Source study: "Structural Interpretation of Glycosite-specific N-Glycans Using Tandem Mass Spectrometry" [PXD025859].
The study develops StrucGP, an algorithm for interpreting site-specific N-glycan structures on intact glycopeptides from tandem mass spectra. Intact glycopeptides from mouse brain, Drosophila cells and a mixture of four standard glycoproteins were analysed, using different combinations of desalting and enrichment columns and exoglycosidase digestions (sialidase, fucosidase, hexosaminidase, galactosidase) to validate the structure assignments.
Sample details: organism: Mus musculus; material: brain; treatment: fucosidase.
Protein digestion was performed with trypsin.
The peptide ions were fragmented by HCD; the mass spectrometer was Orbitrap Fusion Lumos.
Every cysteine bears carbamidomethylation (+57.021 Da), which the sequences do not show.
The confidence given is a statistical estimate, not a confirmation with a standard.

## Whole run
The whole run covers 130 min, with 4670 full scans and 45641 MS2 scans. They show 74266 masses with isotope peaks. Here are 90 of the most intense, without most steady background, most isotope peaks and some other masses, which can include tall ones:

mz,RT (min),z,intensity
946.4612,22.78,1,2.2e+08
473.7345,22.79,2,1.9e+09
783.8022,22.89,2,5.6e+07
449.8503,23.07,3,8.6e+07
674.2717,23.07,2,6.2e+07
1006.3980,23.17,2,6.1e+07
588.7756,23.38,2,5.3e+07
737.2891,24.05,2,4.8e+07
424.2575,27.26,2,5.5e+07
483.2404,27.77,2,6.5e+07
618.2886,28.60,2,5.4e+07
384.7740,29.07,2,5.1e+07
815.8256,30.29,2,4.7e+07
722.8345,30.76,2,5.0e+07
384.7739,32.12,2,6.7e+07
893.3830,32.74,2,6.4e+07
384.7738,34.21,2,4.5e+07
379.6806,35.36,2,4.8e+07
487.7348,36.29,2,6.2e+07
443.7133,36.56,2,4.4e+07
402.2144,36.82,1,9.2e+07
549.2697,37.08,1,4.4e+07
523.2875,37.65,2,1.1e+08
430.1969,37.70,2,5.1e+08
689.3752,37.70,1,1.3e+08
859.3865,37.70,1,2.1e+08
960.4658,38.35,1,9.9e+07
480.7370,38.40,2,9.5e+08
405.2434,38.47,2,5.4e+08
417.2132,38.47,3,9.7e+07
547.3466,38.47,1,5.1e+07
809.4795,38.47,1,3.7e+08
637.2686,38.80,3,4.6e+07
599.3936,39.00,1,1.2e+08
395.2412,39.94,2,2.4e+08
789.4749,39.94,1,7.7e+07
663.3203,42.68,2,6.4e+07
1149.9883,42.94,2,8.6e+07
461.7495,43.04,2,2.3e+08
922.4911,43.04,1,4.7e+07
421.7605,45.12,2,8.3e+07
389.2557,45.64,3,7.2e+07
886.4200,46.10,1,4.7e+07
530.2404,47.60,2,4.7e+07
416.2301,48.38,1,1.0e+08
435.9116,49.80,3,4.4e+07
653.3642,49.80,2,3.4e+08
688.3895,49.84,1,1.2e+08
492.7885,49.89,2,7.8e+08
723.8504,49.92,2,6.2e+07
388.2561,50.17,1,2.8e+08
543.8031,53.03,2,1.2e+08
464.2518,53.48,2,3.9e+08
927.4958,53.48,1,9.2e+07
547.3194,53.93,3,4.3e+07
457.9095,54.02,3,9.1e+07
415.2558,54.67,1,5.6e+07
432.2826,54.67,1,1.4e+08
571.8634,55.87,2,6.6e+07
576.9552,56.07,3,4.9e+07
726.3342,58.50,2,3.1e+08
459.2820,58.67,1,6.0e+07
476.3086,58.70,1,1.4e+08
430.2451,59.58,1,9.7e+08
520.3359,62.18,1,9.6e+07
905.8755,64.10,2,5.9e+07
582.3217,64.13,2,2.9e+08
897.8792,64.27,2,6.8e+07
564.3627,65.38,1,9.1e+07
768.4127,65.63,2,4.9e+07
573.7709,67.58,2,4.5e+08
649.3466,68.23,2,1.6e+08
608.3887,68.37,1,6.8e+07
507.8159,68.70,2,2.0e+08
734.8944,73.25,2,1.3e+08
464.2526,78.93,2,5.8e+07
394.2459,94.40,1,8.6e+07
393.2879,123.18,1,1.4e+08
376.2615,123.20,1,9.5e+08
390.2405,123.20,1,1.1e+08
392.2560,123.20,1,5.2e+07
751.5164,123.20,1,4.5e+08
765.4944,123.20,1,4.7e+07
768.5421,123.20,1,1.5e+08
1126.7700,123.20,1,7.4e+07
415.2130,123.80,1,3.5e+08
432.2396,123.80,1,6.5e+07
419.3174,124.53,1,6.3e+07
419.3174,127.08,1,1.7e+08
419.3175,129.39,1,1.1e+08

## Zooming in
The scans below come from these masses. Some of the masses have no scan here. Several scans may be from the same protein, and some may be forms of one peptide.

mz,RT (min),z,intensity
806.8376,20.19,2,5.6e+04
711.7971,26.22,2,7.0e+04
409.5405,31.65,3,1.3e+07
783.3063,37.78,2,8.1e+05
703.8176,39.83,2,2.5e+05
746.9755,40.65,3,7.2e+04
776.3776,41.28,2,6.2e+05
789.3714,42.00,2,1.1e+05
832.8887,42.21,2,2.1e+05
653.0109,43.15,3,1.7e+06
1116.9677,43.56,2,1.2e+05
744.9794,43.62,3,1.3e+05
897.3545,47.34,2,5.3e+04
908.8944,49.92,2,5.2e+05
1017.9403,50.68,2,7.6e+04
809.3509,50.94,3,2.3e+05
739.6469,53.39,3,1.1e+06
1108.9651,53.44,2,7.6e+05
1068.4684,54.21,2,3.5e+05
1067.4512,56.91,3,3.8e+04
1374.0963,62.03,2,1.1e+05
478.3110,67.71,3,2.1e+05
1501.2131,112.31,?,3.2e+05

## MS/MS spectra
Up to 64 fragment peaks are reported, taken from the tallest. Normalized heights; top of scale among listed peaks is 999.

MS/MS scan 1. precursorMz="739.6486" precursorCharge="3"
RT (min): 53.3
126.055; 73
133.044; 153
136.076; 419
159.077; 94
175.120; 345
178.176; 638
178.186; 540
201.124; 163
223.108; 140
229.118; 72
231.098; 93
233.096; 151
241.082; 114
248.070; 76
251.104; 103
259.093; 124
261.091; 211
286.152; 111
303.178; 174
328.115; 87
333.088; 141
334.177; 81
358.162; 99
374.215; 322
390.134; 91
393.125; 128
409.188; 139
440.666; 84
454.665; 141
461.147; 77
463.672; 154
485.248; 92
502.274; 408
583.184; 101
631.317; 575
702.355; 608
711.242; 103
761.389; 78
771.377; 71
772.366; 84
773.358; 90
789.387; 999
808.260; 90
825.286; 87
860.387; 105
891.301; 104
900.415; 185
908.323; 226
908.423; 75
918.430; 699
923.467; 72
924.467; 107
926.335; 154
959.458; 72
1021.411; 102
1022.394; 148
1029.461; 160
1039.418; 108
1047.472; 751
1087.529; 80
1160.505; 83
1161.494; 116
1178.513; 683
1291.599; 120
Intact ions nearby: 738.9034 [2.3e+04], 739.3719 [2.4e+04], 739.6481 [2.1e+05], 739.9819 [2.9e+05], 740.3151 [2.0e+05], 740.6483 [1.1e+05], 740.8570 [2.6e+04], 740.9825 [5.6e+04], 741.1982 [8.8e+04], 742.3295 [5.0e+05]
Leading candidate: YSCGDQNTLMEESAEQAQR (confidence 99%)
Source protein: Dynamin-1 (Dnm1, P39053)
Labelled peaks:
* 789.39 = y7
* 1047.47 = y9
* 918.43 = y8
* 1178.51 = y10
* 702.36 = y6
* 631.32 = y5
* 136.08 = imm. Y
* 502.27 = y4
* 175.12 = y1
* 374.22 = y3
* 908.32 = b8-H2O
* 261.09 = int ME
* 900.42 = y8-H2O
* 303.18 = y2
* 1029.46 = y9-H2O
* 926.34 = b8
* 133.04 = imm. C(cam)
* 233.10 = b2-H2O
* 1022.39 = b9-NH3
* 333.09 = int CGD
* 223.11 = a2
* 393.13 = b3-H2O
* 259.09 = int EE
* 1291.60 = y11
* 1161.49 = y10-NH3
* 241.08 = int EE-H2O
* 286.15 = y2-NH3
* 1039.42 = b9
* 251.10 = b2
* 711.24 = b6
* 1021.41 = b9-H2O
* 583.18 = b5
* 159.08 = int SA
* 231.10 = int EE-CO
* 485.25 = y4-NH3
* 390.13 = int MEE
* 808.26 = b7-NH3
* 825.29 = b7
* 772.37 = y7-NH3
* 1160.51 = y10-H2O
* 461.15 = int CGDQ
* 248.07 = int SC
* 771.38 = y7-H2O

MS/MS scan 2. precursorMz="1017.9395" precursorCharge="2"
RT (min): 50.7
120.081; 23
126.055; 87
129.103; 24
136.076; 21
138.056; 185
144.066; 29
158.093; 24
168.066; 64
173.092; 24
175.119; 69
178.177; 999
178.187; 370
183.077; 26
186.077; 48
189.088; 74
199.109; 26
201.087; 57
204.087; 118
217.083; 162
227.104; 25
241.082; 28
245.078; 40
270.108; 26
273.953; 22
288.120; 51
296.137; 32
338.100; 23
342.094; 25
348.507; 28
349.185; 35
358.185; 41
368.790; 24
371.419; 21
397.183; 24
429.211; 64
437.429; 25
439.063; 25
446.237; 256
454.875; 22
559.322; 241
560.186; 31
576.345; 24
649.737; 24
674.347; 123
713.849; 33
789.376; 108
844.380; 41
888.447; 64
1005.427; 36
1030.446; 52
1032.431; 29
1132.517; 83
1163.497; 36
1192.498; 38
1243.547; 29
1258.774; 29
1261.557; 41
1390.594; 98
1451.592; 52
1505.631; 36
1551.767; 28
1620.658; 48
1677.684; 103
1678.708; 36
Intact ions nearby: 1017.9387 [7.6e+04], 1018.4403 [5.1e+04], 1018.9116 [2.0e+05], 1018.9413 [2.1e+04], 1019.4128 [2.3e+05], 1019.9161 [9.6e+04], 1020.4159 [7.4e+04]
Leading candidate: SGGRPEEYEGEYQCFAR (confidence 90%)
Source protein: Neurofascin (Nfasc, Q810U3)
Labelled peaks:
* 1677.68 = y13
* 175.12 = y1
* 1030.45 = y8
* 1451.59 = y11
* 358.19 = b4
* 844.38 = y6
* 1005.43 = b9
* 158.09 = y1-NH3
* 120.08 = imm. F
* 136.08 = imm. Y
Apparently also in the isolation window: SEAEDDEEDEVDDLPSSR [z=2] - b2 217.08, b3 288.12, y3 349.19, y4 446.24, y5 559.32, y6 674.35, y7 789.38, y8 888.45, y10 1132.52, y11 1261.56, y12 1390.59, y13 1505.63, y14 1620.66

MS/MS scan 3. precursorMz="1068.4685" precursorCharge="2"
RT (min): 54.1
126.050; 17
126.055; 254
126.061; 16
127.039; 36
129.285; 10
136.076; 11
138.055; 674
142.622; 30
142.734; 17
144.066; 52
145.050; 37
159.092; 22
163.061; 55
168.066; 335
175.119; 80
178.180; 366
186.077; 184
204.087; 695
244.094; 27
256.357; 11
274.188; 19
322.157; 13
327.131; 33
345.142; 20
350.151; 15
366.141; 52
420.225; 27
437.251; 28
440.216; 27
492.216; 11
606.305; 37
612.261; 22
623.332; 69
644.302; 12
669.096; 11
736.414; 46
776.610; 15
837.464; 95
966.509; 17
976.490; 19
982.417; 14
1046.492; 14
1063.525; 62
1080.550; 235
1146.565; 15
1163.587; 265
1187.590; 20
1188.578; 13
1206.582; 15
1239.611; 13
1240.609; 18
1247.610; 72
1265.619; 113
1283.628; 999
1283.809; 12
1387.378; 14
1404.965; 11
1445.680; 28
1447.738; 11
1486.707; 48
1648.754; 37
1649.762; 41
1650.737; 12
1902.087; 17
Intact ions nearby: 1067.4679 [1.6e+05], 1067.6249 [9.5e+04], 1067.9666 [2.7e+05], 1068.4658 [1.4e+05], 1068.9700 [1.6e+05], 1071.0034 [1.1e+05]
Leading candidate: N[+1054.3700]ETIWYVR as its M+1 isotope (confidence 90%)
Source protein: V-type proton ATPase subunit e 2 (Atp6v0e2, Q91XE7)
Labelled peaks:
* 1283.63 = Y1
* 204.09 = HexNAc oxonium
* 138.06 = HexNAc fragment oxonium
* 168.07 = HexNAc-2H2O oxonium
* 1080.55 = Y0
* 186.08 = HexNAc-H2O oxonium
* 837.46 = y6
* 175.12 = y1
* 623.33 = y4
* 366.14 = HexHexNAc oxonium
* 144.07 = HexNAc fragment oxonium
* 1486.71 = Y2
* 736.41 = y5
* 1649.76 = Y3 isotope
* 606.31 = y4-NH3
* 1648.75 = Y3
* 327.13 = b3-H2O
* 437.25 = y3
* 440.22 = b4-H2O
* 244.09 = b2
* 420.23 = y3-NH3
* 159.09 = imm. W
* 345.14 = b3
* 274.19 = y2
* 966.51 = y7
* 350.15 = int WY
* 322.16 = int WY-CO
* 644.30 = b5
* 136.08 = imm. Y

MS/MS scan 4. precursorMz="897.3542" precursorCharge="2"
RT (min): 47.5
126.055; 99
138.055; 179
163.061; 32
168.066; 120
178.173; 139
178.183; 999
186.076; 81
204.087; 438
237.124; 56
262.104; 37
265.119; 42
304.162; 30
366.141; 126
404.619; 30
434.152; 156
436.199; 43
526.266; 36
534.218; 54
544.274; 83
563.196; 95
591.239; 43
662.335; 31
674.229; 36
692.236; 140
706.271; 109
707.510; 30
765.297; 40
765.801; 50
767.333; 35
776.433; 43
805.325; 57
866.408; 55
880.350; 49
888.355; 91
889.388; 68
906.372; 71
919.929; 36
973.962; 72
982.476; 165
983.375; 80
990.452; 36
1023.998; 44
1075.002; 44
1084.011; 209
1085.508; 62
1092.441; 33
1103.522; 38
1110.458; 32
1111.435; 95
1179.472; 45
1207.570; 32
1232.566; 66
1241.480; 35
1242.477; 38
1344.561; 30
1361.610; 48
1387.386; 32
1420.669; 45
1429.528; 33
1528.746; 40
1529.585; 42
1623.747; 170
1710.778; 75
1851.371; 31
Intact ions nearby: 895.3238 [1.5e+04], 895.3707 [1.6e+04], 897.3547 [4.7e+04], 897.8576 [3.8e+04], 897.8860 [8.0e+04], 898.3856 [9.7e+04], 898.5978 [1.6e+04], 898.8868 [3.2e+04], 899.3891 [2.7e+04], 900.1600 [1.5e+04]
Leading candidate: TYTDAMQNYN[+0.9840]GN[+0.9840]DER (confidence 90%)
Source protein: Tetraspanin-7 (Tspan7, Q62283)
Labelled peaks:
* 706.27 = y6
* 1111.44 = y9
* 888.36 = p-H2O++
* 983.38 = y8
* 237.12 = a2
* 534.22 = y4
* 765.80 = y13++ isotope
* 591.24 = y5
* 1529.59 = y13
* 265.12 = b2
* 765.30 = y13++
* 1242.48 = y10
* 304.16 = y2

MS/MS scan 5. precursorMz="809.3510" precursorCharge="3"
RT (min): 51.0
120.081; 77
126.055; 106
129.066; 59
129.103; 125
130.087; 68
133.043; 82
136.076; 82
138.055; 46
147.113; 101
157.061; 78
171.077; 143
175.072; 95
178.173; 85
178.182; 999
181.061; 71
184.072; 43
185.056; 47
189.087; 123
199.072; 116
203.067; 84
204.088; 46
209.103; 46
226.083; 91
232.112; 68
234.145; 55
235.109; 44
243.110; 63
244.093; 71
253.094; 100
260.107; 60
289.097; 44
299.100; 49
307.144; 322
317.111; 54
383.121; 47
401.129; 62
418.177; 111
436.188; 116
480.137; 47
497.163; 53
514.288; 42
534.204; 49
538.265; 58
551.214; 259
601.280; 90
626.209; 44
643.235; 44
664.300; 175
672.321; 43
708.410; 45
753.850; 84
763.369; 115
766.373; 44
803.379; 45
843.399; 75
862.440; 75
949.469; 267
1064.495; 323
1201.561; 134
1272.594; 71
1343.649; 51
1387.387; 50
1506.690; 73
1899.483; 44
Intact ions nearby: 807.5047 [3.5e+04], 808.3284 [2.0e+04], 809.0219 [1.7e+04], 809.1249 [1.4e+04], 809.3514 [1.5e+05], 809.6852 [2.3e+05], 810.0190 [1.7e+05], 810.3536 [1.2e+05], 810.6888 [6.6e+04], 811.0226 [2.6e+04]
Leading candidate: AFSHTESCTPEQLNCGDGKCK (confidence 60%); or DSPGETDAFGNSEGKEMVAAGDNK (confidence 10%)
Another sequence also explains some of the peaks.
Source protein: Suppressor of tumorigenicity 14 protein homolog (LOC418421, A0A8V0XH91, Gallus gallus), if the peptide is right
Labelled peaks, taking the likeliest candidate:
* 307.14 = y2
* 664.30 = y6
* 129.10 = y1-H2O
* 147.11 = y1
* 753.85 = y13++
* 133.04 = imm. C(cam)
* 120.08 = imm. F
* 1506.69 = y13
* 130.09 = y1-NH3

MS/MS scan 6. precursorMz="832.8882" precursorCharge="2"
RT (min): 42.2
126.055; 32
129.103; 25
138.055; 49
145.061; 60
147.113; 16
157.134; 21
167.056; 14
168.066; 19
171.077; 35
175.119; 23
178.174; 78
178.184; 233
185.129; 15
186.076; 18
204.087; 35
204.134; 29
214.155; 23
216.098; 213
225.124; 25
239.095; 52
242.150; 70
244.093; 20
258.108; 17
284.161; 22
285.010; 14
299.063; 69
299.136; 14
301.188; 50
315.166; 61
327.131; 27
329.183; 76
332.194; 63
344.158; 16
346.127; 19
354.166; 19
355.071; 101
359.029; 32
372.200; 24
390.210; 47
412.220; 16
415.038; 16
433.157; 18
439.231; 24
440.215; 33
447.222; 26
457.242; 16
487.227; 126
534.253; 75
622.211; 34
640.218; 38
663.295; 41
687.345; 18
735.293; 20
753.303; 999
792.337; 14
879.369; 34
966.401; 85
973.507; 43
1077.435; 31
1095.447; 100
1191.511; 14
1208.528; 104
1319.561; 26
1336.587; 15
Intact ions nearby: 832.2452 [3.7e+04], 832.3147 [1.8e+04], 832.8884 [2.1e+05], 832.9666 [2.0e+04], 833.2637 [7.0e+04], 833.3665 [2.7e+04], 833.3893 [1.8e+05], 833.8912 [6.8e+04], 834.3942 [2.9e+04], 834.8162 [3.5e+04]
Leading candidate: SGALQIESSEESDQGK (confidence 99%)
Source protein: Receptor-type tyrosine-protein phosphatase F (Ptprf, A2A8L5)
Labelled peaks:
* 216.10 = b3
* 1208.53 = y11
* 1095.45 = y10
* 966.40 = y9
* 329.18 = b4
* 534.25 = y5
* 242.15 = int GAL
* 332.19 = y3
* 315.17 = y3-NH3
* 145.06 = b2
* 301.19 = a4
* 663.30 = y6
* 879.37 = y8
* 440.22 = b5-NH3
* 1077.44 = y10-H2O
* 204.13 = y2
* 1319.56 = y12-NH3
* 447.22 = y4
* 129.10 = y1-H2O
* 439.23 = b5-H2O
* 346.13 = int SEE
* 433.16 = int ESSE
* 147.11 = y1
* 457.24 = b5
* 1336.59 = y12
* 1191.51 = y11-NH3
* 792.34 = y7

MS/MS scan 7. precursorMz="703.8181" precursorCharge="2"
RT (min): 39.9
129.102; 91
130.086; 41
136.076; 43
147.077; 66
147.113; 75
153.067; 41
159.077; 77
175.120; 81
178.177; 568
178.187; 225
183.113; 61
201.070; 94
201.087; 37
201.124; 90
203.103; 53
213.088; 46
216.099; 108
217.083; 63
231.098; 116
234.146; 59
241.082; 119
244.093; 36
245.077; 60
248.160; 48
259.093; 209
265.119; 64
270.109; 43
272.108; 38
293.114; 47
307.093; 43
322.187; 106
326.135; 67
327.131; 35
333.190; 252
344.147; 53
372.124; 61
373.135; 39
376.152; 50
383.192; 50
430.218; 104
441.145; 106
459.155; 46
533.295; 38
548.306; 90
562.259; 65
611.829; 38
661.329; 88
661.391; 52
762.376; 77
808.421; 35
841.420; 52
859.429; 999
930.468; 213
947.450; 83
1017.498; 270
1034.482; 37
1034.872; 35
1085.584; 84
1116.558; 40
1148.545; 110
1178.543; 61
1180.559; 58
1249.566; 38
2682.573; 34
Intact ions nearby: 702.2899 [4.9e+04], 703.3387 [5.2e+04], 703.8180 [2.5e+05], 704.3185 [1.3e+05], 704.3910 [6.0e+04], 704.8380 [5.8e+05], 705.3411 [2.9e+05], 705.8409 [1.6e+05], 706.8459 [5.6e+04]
Leading candidate: EEMSAPTVNDGTR (confidence 99%)
Source protein: Ubiquitin carboxyl-terminal hydrolase 11 (Usp11, Q99K46)
Labelled peaks:
* 859.43 = y8
* 1017.50 = y10
* 333.19 = y3
* 930.47 = y9
* 259.09 = b2
* 241.08 = b2-H2O
* 231.10 = a2
* 1148.55 = y11
* 430.22 = y8++
* 201.12 = int TV
* 661.33 = y6
* 175.12 = y1
* 159.08 = int SA
* 762.38 = y7
* 562.26 = y5
* 183.11 = int TV-H2O
* 372.12 = b3-H2O
* 841.42 = y8-H2O
* 459.16 = b4-H2O

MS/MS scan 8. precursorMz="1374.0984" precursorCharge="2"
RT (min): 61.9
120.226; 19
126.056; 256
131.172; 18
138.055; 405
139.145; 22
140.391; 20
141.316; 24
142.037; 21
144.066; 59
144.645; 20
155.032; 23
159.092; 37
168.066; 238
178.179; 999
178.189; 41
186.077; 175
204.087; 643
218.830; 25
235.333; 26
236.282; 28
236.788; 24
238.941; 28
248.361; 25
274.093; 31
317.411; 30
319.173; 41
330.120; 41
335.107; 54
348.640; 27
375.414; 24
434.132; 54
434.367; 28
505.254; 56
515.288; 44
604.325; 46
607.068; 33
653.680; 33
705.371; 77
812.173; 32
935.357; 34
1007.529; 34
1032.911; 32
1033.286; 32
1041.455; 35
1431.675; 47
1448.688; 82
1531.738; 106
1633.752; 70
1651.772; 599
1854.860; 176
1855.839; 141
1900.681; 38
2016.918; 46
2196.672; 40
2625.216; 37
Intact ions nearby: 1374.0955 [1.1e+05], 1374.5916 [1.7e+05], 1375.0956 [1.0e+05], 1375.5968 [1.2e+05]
Leading candidate: ETWNNVTVWGSR carrying about 1298 Da of N-glycan of unsettled composition (confidence 90%)
Source protein: Neurofascin (Nfasc, Q810U3)
Labelled peaks:
* 204.09 = HexNAc oxonium
* 1651.77 = Y1
* 138.06 = HexNAc fragment oxonium
* 168.07 = HexNAc-2H2O oxonium
* 1854.86 = Y2
* 186.08 = HexNAc-H2O oxonium
* 1448.69 = Y0
* 705.37 = y6
* 144.07 = HexNAc fragment oxonium
* 505.25 = y4
* 604.33 = y5
* 2016.92 = Y3
* 319.17 = y3
* 159.09 = imm. W

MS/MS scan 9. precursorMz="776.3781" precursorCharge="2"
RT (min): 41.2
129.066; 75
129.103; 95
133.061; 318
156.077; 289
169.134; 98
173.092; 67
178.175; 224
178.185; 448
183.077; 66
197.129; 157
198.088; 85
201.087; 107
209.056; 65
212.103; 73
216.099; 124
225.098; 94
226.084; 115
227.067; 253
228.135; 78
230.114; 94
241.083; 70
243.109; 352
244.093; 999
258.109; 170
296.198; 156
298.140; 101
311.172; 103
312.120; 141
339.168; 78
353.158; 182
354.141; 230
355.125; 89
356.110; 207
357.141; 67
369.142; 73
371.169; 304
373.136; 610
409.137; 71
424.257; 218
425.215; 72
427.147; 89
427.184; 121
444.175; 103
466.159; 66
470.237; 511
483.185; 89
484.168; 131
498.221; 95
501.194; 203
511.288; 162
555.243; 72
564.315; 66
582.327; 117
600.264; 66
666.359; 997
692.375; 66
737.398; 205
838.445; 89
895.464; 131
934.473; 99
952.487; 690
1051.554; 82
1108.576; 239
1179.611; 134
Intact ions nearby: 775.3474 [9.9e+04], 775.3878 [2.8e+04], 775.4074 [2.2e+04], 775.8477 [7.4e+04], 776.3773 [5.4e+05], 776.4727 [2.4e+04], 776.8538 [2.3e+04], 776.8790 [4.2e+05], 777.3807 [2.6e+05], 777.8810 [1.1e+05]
Leading candidate: DQEAGVGGTAPVVQSH (confidence 99%)
Source protein: Centrosomal protein of 170 kDa protein B (Cep170b, Q80U49)
Labelled peaks:
* 244.09 = b2
* 666.36 = y6
* 952.49 = y10
* 373.14 = b3
* 470.24 = y4
* 243.11 = y2
* 371.17 = y3
* 156.08 = y1
* 227.07 = b2-NH3
* 1108.58 = y12
* 354.14 = y3-NH3
* 424.26 = int PVVQ
* 356.11 = b3-NH3
* 737.40 = y7
* 501.19 = b5
* 353.16 = y3-H2O
* 258.11 = int QE
* 511.29 = int PVVQS
* 197.13 = int PV
* 296.20 = int PVV
* 1179.61 = y13
* 895.46 = y9
* 484.17 = b5-NH3
* 216.10 = a2
* 226.08 = b2-H2O
* 201.09 = int EA
* 444.18 = b4
* 934.47 = y10-H2O
* 169.13 = int PV-CO
* 225.10 = y2-H2O
* 230.11 = int GTA
* 483.19 = b5-H2O
* 838.45 = y8
* 355.13 = b3-H2O
* 427.15 = b4-NH3
* 1051.55 = y11
* 228.14 = int VQ
* 129.07 = int AG
* 212.10 = int GTA-H2O
* 173.09 = int TA
* 183.08 = int EA-H2O
* 600.26 = b6

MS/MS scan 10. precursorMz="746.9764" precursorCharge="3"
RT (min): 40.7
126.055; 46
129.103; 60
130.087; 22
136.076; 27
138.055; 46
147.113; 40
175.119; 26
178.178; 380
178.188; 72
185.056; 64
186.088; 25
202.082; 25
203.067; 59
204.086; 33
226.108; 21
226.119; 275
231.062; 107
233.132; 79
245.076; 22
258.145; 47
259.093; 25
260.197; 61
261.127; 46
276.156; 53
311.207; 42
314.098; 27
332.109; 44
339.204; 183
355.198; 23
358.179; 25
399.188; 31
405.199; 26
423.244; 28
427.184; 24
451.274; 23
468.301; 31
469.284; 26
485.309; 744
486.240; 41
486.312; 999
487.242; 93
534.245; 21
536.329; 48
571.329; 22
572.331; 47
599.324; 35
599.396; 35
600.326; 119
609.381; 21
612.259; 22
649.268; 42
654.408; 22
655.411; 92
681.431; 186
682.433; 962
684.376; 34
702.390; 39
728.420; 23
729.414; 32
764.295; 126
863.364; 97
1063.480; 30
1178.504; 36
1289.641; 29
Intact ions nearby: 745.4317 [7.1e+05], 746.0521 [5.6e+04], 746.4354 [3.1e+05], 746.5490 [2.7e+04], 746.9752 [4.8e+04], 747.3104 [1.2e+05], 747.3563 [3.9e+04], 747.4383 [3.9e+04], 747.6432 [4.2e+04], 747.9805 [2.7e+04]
Leading candidate: DDSNEEENKDSLVDDEEEK (confidence 90%)
Source protein: Thioredoxin-related transmembrane protein 4 (Tmx4, Q8C0L0)
Labelled peaks:
* 764.30 = y6
* 231.06 = b2
* 863.36 = y7
* 129.10 = y1-H2O
* 203.07 = a2
* 276.16 = y2
* 258.15 = y2-H2O
* 649.27 = y5
* 147.11 = y1
* 1178.50 = y10
* 1063.48 = y9
* 405.20 = y3
* 130.09 = y1-NH3
* 534.25 = y4

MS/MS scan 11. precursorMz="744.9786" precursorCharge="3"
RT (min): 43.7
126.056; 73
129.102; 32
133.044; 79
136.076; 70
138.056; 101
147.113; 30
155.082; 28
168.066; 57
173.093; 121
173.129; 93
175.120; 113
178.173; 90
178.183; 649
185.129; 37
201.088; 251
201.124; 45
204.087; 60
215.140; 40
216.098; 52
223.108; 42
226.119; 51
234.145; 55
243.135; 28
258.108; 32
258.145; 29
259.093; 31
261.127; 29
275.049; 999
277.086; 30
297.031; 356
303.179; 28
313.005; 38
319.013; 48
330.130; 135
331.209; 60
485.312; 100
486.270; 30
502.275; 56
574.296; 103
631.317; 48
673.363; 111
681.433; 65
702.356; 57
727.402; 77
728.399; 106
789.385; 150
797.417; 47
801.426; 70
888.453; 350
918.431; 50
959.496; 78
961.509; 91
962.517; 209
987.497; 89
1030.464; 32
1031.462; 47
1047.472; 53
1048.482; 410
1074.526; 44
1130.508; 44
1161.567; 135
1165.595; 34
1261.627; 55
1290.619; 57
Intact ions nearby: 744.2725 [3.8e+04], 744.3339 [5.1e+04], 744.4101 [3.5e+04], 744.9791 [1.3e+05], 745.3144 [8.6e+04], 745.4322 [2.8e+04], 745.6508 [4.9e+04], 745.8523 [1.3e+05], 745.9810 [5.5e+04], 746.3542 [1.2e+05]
Compared with scan 1, this peptide measures about 15.99 Da heavier. Shared peaks include scan 1's y1, y2, y4, y5, y6, y7, y8 and y9.
Leading candidate: YSCGDQNTLM[+15.9949]EESAEQAQR (confidence 90%)
Source protein: Dynamin-1 (Dnm1, P39053)
Labelled peaks:
* 789.39 = y7
* 175.12 = y1
* 133.04 = imm. C(cam)
* 136.08 = imm. Y
* 702.36 = y6
* 502.28 = y4
* 1047.47 = y9
* 918.43 = y8
* 631.32 = y5
* 1130.51 = y10-CH4SO
* 223.11 = a2
* 303.18 = y2

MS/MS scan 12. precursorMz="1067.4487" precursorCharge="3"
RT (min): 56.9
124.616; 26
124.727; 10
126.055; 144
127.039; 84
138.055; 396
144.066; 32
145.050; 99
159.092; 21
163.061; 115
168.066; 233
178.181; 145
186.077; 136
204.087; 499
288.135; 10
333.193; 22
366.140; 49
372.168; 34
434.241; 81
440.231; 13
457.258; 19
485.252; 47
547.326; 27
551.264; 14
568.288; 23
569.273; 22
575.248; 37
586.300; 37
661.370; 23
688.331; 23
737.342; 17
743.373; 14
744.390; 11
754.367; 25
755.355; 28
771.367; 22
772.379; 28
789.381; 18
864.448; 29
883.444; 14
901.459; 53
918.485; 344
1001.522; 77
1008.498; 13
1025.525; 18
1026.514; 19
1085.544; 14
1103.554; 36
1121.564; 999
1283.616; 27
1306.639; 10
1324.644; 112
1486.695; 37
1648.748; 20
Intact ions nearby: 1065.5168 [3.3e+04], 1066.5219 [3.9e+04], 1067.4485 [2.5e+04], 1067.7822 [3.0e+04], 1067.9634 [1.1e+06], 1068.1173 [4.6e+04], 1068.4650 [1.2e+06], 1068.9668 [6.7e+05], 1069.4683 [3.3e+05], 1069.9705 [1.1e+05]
Leading candidate: WANITWK plus an N-glycan near 2280 Da; its composition is open, taking the precursor as the M+2 isotope peak (confidence 90%)
Source protein: Neurofascin (Nfasc, Q810U3)
Labelled peaks:
* 1121.56 = Y1
* 204.09 = HexNAc oxonium
* 138.06 = HexNAc fragment oxonium
* 918.49 = Y0
* 168.07 = HexNAc-2H2O oxonium
* 186.08 = HexNAc-H2O oxonium
* 1324.64 = Y2
* 434.24 = y3
* 366.14 = HexHexNAc oxonium
* 485.25 = b4
* 1486.70 = Y3
* 586.30 = b5
* 372.17 = b3
* 144.07 = HexNAc fragment oxonium
* 772.38 = b6
* 755.36 = b6-NH3
* 547.33 = y4
* 754.37 = b6-H2O
* 568.29 = b5-H2O
* 661.37 = y5
* 569.27 = b5-NH3
* 333.19 = y2
* 159.09 = imm. W
* 1648.75 = Y4
* 457.26 = a4
* 288.14 = int TW

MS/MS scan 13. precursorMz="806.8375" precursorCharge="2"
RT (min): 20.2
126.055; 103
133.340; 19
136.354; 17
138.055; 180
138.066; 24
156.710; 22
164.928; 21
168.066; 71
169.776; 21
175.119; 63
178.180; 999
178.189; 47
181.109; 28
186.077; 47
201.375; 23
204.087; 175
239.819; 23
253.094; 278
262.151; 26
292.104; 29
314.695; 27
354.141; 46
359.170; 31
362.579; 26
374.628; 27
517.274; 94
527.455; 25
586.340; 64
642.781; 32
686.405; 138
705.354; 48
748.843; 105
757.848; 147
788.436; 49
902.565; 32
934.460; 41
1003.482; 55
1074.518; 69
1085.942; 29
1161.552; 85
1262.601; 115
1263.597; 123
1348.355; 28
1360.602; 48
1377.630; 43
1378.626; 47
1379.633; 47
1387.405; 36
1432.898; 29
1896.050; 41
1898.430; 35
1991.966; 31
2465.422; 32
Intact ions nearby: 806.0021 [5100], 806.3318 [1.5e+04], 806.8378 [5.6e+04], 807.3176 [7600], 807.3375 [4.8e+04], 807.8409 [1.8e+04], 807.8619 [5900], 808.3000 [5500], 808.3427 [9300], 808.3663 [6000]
Leading candidate: HDTSAS[+79.9663]TQSTPASSR (confidence 90%); or HDTS[+79.9663]ASTQSTPASSR (confidence 5%)
Positional isomers that this scan does not fully resolve.
Source protein: Spectrin beta chain, non-erythrocytic 1 (Sptbn1, Q62261)
Labelled peaks, taking the likeliest candidate:
* 253.09 = b2
* 757.85 = p-H3PO4++
* 1263.60 = y13-H3PO4 isotope
* 1262.60 = y13-H3PO4
* 517.27 = y5
* 1161.55 = y12-H3PO4
* 1074.52 = y11-H3PO4
* 175.12 = y1
* 1003.48 = y10-H3PO4
* 705.35 = y7
* 1379.63 = y14-H3PO4 2nd isotope
* 1378.63 = y14-H3PO4 isotope
* 354.14 = b3
* 1377.63 = y14-H3PO4
* 934.46 = y9
* 262.15 = y2

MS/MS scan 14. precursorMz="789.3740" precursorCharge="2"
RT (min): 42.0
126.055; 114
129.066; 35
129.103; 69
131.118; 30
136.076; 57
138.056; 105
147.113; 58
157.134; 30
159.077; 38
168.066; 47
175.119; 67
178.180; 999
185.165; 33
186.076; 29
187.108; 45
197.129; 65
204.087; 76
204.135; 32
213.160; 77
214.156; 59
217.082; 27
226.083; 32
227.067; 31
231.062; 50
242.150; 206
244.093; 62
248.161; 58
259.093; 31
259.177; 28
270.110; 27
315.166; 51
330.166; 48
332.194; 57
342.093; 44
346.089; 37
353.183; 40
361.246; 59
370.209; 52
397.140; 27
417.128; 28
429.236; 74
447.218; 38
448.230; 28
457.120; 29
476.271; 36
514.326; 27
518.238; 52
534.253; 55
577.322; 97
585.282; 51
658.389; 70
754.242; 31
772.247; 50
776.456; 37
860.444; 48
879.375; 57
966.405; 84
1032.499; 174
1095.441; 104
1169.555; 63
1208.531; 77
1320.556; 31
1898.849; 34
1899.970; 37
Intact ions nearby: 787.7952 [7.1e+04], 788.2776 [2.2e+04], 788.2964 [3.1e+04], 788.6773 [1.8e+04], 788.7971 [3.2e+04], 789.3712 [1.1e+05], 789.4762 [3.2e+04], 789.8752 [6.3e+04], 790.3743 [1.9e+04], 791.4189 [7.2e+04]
Relative to scan 6, this peptide measures about 87.03 Da lighter. The peaks in common include scan 6's y2, y3, y4, y5, y8, y9, y10 and y11. Shifted by that mass: scan 6's b3 to 129.07 (b2 here), b4 to 242.15 (b3 here), b5 to 370.21 (b4 here).
Leading candidate: GALQIESSEESDQGK (confidence 99%)
Source protein: Receptor-type tyrosine-protein phosphatase F (Ptprf, A2A8L5)
Labelled peaks:
* 242.15 = b3
* 1095.44 = y10
* 966.41 = y9
* 1208.53 = y11
* 129.10 = y1-H2O
* 214.16 = a3
* 147.11 = y1
* 332.19 = y3
* 879.38 = y8
* 534.25 = y5
* 370.21 = b4
* 315.17 = y3-NH3
* 330.17 = int IES
* 187.11 = y2-NH3
* 353.18 = b4-NH3
* 447.22 = y4
* 129.07 = b2
* 204.14 = y2

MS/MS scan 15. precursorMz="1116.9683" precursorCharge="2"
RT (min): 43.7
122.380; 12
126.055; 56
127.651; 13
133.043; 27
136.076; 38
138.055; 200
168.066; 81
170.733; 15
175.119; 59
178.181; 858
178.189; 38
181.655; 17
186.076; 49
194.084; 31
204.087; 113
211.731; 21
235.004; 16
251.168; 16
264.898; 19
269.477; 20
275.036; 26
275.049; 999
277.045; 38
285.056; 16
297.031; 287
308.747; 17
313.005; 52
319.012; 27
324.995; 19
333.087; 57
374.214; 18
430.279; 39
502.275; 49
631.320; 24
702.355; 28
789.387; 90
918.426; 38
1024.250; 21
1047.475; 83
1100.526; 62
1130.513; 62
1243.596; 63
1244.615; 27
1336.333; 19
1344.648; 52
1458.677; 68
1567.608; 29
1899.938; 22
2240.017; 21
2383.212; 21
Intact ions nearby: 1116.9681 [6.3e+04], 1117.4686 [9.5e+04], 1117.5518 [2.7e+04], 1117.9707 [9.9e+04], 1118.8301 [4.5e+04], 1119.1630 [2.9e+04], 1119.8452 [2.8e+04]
Same neutral mass as scan 11, in a different charge state and at about the same time. Recurring here: that scan's y1, y4, y5, y6, y7, y8 and y9.
Leading candidate: YSCGDQNTLM[+15.9949]EESAEQAQR (confidence 90%)
Source protein: Dynamin-1 (Dnm1, P39053)
Labelled peaks:
* 789.39 = y7
* 1047.48 = y9
* 1458.68 = y13-CH4SO
* 1243.60 = y11-CH4SO
* 1130.51 = y10-CH4SO
* 175.12 = y1
* 1344.65 = y12-CH4SO
* 502.28 = y4
* 136.08 = imm. Y
* 918.43 = y8
* 702.36 = y6
* 133.04 = imm. C(cam)
* 631.32 = y5
* 374.21 = y3

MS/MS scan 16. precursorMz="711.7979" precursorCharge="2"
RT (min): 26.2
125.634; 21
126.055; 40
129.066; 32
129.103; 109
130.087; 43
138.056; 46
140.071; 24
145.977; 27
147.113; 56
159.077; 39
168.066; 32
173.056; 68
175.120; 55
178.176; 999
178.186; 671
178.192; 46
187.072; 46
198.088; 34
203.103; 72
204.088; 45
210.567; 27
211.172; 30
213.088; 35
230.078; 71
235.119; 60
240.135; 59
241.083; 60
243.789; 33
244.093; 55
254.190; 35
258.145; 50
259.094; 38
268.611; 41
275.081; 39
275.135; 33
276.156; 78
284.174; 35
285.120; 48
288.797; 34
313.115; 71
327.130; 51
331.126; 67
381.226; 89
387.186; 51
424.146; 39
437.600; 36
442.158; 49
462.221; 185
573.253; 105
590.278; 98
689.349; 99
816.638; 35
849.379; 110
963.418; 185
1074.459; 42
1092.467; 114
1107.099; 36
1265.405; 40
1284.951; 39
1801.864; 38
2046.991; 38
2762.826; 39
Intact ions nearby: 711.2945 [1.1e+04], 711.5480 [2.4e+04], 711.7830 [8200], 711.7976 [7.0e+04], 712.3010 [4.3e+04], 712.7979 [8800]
Leading candidate: DGGTENCVQGEEK (confidence 99%)
Source protein: Muscarinic acetylcholine receptor M2 (Chrm2, Q9ERZ4)
Labelled peaks:
* 462.22 = y4
* 963.42 = y8
* 1092.47 = y9
* 849.38 = y7
* 129.10 = y1-H2O
* 573.25 = y5-NH3
* 689.35 = y6
* 590.28 = y5
* 276.16 = y2
* 230.08 = b3
* 313.12 = b4-H2O
* 173.06 = b2
* 331.13 = b4
* 147.11 = y1
* 387.19 = y3-H2O
* 258.15 = y2-H2O
* 442.16 = b5-H2O
* 130.09 = y1-NH3
* 1074.46 = y9-H2O

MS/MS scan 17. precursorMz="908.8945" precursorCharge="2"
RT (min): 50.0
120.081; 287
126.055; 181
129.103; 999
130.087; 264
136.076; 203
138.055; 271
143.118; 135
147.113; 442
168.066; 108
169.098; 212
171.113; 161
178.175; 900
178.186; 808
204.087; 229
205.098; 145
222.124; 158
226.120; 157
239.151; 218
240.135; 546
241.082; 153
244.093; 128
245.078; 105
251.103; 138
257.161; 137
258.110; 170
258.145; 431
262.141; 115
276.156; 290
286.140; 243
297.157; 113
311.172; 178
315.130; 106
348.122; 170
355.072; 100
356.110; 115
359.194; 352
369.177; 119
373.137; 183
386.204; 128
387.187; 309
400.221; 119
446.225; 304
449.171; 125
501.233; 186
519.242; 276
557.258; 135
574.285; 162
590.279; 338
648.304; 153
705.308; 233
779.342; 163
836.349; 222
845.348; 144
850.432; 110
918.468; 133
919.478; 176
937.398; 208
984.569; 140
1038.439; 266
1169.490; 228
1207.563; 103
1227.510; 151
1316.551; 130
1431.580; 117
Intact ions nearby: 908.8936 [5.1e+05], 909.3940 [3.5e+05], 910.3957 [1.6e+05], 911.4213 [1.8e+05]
Leading candidate: KQEDFMTTMDANEEK (confidence 99%)
Source protein: Spectrin beta chain, non-erythrocytic 1 (Sptbn1, Q62261)
Labelled peaks:
* 129.10 = y1-H2O
* 240.14 = b2-NH3
* 147.11 = y1
* 258.15 = y2-H2O
* 590.28 = y5
* 387.19 = y3-H2O
* 276.16 = y2
* 120.08 = imm. F
* 519.24 = y4
* 1038.44 = y9
* 130.09 = y1-NH3
* 705.31 = y6
* 1169.49 = y10
* 836.35 = y7
* 239.15 = b2-H2O
* 937.40 = y8
* 501.23 = b4
* 373.14 = int QED
* 348.12 = int TMD
* 258.11 = int QE
* 779.34 = b6
* 648.30 = b5
* 1227.51 = b10
* 257.16 = b2
* 1316.55 = y11
* 386.20 = b3
* 244.09 = int NE
* 449.17 = int TTMD
* 369.18 = b3-NH3
* 1431.58 = y12
* 315.13 = int ANE
* 245.08 = int ED
Apparently also in the isolation window: VADYCENNYIQSPDK [z=2] - b2 171.11, y2 262.14, b3 286.14, y3 359.19, y4 446.23, y5 574.29, y7 850.43, y10 1207.56

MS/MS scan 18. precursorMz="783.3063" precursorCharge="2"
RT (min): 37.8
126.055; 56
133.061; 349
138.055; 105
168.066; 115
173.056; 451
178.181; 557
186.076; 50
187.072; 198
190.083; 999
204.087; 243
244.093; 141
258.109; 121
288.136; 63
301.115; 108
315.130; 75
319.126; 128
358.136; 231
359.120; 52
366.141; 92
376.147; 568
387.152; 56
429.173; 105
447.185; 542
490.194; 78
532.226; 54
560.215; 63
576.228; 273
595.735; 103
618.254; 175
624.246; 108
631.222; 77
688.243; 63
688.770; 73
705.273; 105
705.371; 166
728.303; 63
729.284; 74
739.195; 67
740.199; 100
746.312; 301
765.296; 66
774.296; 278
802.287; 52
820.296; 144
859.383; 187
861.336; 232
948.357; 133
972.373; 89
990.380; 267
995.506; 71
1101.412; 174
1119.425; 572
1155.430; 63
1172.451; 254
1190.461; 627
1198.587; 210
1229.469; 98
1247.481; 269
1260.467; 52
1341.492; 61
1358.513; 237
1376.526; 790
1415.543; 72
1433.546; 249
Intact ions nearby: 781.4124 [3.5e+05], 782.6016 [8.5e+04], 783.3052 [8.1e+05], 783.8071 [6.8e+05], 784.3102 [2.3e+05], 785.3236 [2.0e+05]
Leading candidate: WTSDQQDEEAGEGN (confidence 90%); or TWSDQQDEEAGEGN (confidence 5%)
The peaks leave doubt about the order of one residue pair.
Source protein: 14-3-3 protein eta (Ywhah, P68510)
Labelled peaks, taking the likeliest candidate:
* 190.08 = y2
* 1376.53 = b12
* 1190.46 = b10
* 1119.43 = b9
* 376.15 = y4
* 447.19 = y5
* 173.06 = y2-NH3
* 133.06 = y1
* 746.31 = b6
* 774.30 = p-H2O++
* 576.23 = y6
* 1247.48 = b11
* 990.38 = b8
* 1172.45 = b10-H2O
* 1433.55 = b13
* 1358.51 = b12-H2O
* 861.34 = b7
* 358.14 = y4-H2O
* 187.07 = int GE
* 618.25 = b5
* 1101.41 = b9-H2O
* 820.30 = y8
* 244.09 = int DQ
* 948.36 = y9
* 319.13 = y3
* 258.11 = int EAG
* 301.12 = y3-H2O
* 705.27 = y7
* 429.17 = y5-H2O
* 1229.47 = b11-H2O
* 972.37 = b8-H2O
* 490.19 = b4
* 315.13 = int AGEG
* 729.28 = b6-NH3
* 1415.54 = b13-H2O
* 728.30 = b6-H2O
* 688.24 = y7-NH3
* 288.14 = b2
* 387.15 = int EEAG
* 1260.47 = y12-H2O
* 359.12 = y4-NH3
* 802.29 = y8-H2O

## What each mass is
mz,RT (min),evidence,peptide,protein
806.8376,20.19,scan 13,HDTSAS[+79.9663]TQSTPASSR (site uncertain),Sptbn1
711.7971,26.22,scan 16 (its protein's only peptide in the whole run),DGGTENCVQGEEK,Chrm2 (rests on one peptide)
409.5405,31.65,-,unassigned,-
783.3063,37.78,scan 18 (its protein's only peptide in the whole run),WTSDQQDEEAGEGN,Ywhah (rests on one peptide)
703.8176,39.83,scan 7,EEMSAPTVNDGTR,Usp11
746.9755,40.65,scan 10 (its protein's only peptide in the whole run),DDSNEEENKDSLVDDEEEK,Tmx4 (rests on one peptide)
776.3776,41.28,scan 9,DQEAGVGGTAPVVQSH,Cep170b
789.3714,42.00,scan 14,GALQIESSEESDQGK,Ptprf
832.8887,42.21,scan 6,SGALQIESSEESDQGK,Ptprf
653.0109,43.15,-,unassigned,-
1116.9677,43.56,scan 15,YSCGDQNTLM[+15.9949]EESAEQAQR,Dnm1
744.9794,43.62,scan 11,YSCGDQNTLM[+15.9949]EESAEQAQR,Dnm1
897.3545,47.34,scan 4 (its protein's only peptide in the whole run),TYTDAMQNYN[+0.9840]GN[+0.9840]DER,Tspan7 (rests on one peptide)
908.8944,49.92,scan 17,KQEDFMTTMDANEEK,Sptbn1
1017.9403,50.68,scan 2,SGGRPEEYEGEYQCFAR,Nfasc
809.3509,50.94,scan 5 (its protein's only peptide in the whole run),AFSHTESCTPEQLNCGDGKCK (uncertain),"Suppressor of tumorigenicity 14 protein homolog (A0A8V0XH91), if the peptide is right (rests on one peptide)"
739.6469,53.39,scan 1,YSCGDQNTLMEESAEQAQR,Dnm1
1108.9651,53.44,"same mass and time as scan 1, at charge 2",YSCGDQNTLMEESAEQAQR,Dnm1
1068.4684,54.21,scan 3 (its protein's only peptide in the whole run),N[+1054.3700]ETIWYVR as its M+1 isotope,Atp6v0e2 (rests on one peptide)
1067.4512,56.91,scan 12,"WANITWK, glycosylated (about 2280 Da of glycan, composition uncertain), taking the precursor as the M+2 isotope peak",Nfasc
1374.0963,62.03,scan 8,ETWNNVTVWGSR carrying about 1298 Da of N-glycan of unsettled composition,Nfasc
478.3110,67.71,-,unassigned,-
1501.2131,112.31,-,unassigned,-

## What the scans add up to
- Scans 2, 8 and 12: 3 peptides of Neurofascin (Nfasc, Q810U3). These scans cover residues 105-121, 774-785 and 1024-1030 of its 1240 residues.
- Scans 6 and 14: 2 peptides of Receptor-type tyrosine-protein phosphatase F (Ptprf, A2A8L5). These scans cover residues 189-204 of its 1898 residues.
- Scans 13 and 17: 2 peptides of Spectrin beta chain, non-erythrocytic 1 (Sptbn1, Q62261). These scans cover residues 1210-1224 and 2310-2324 of its 2363 residues.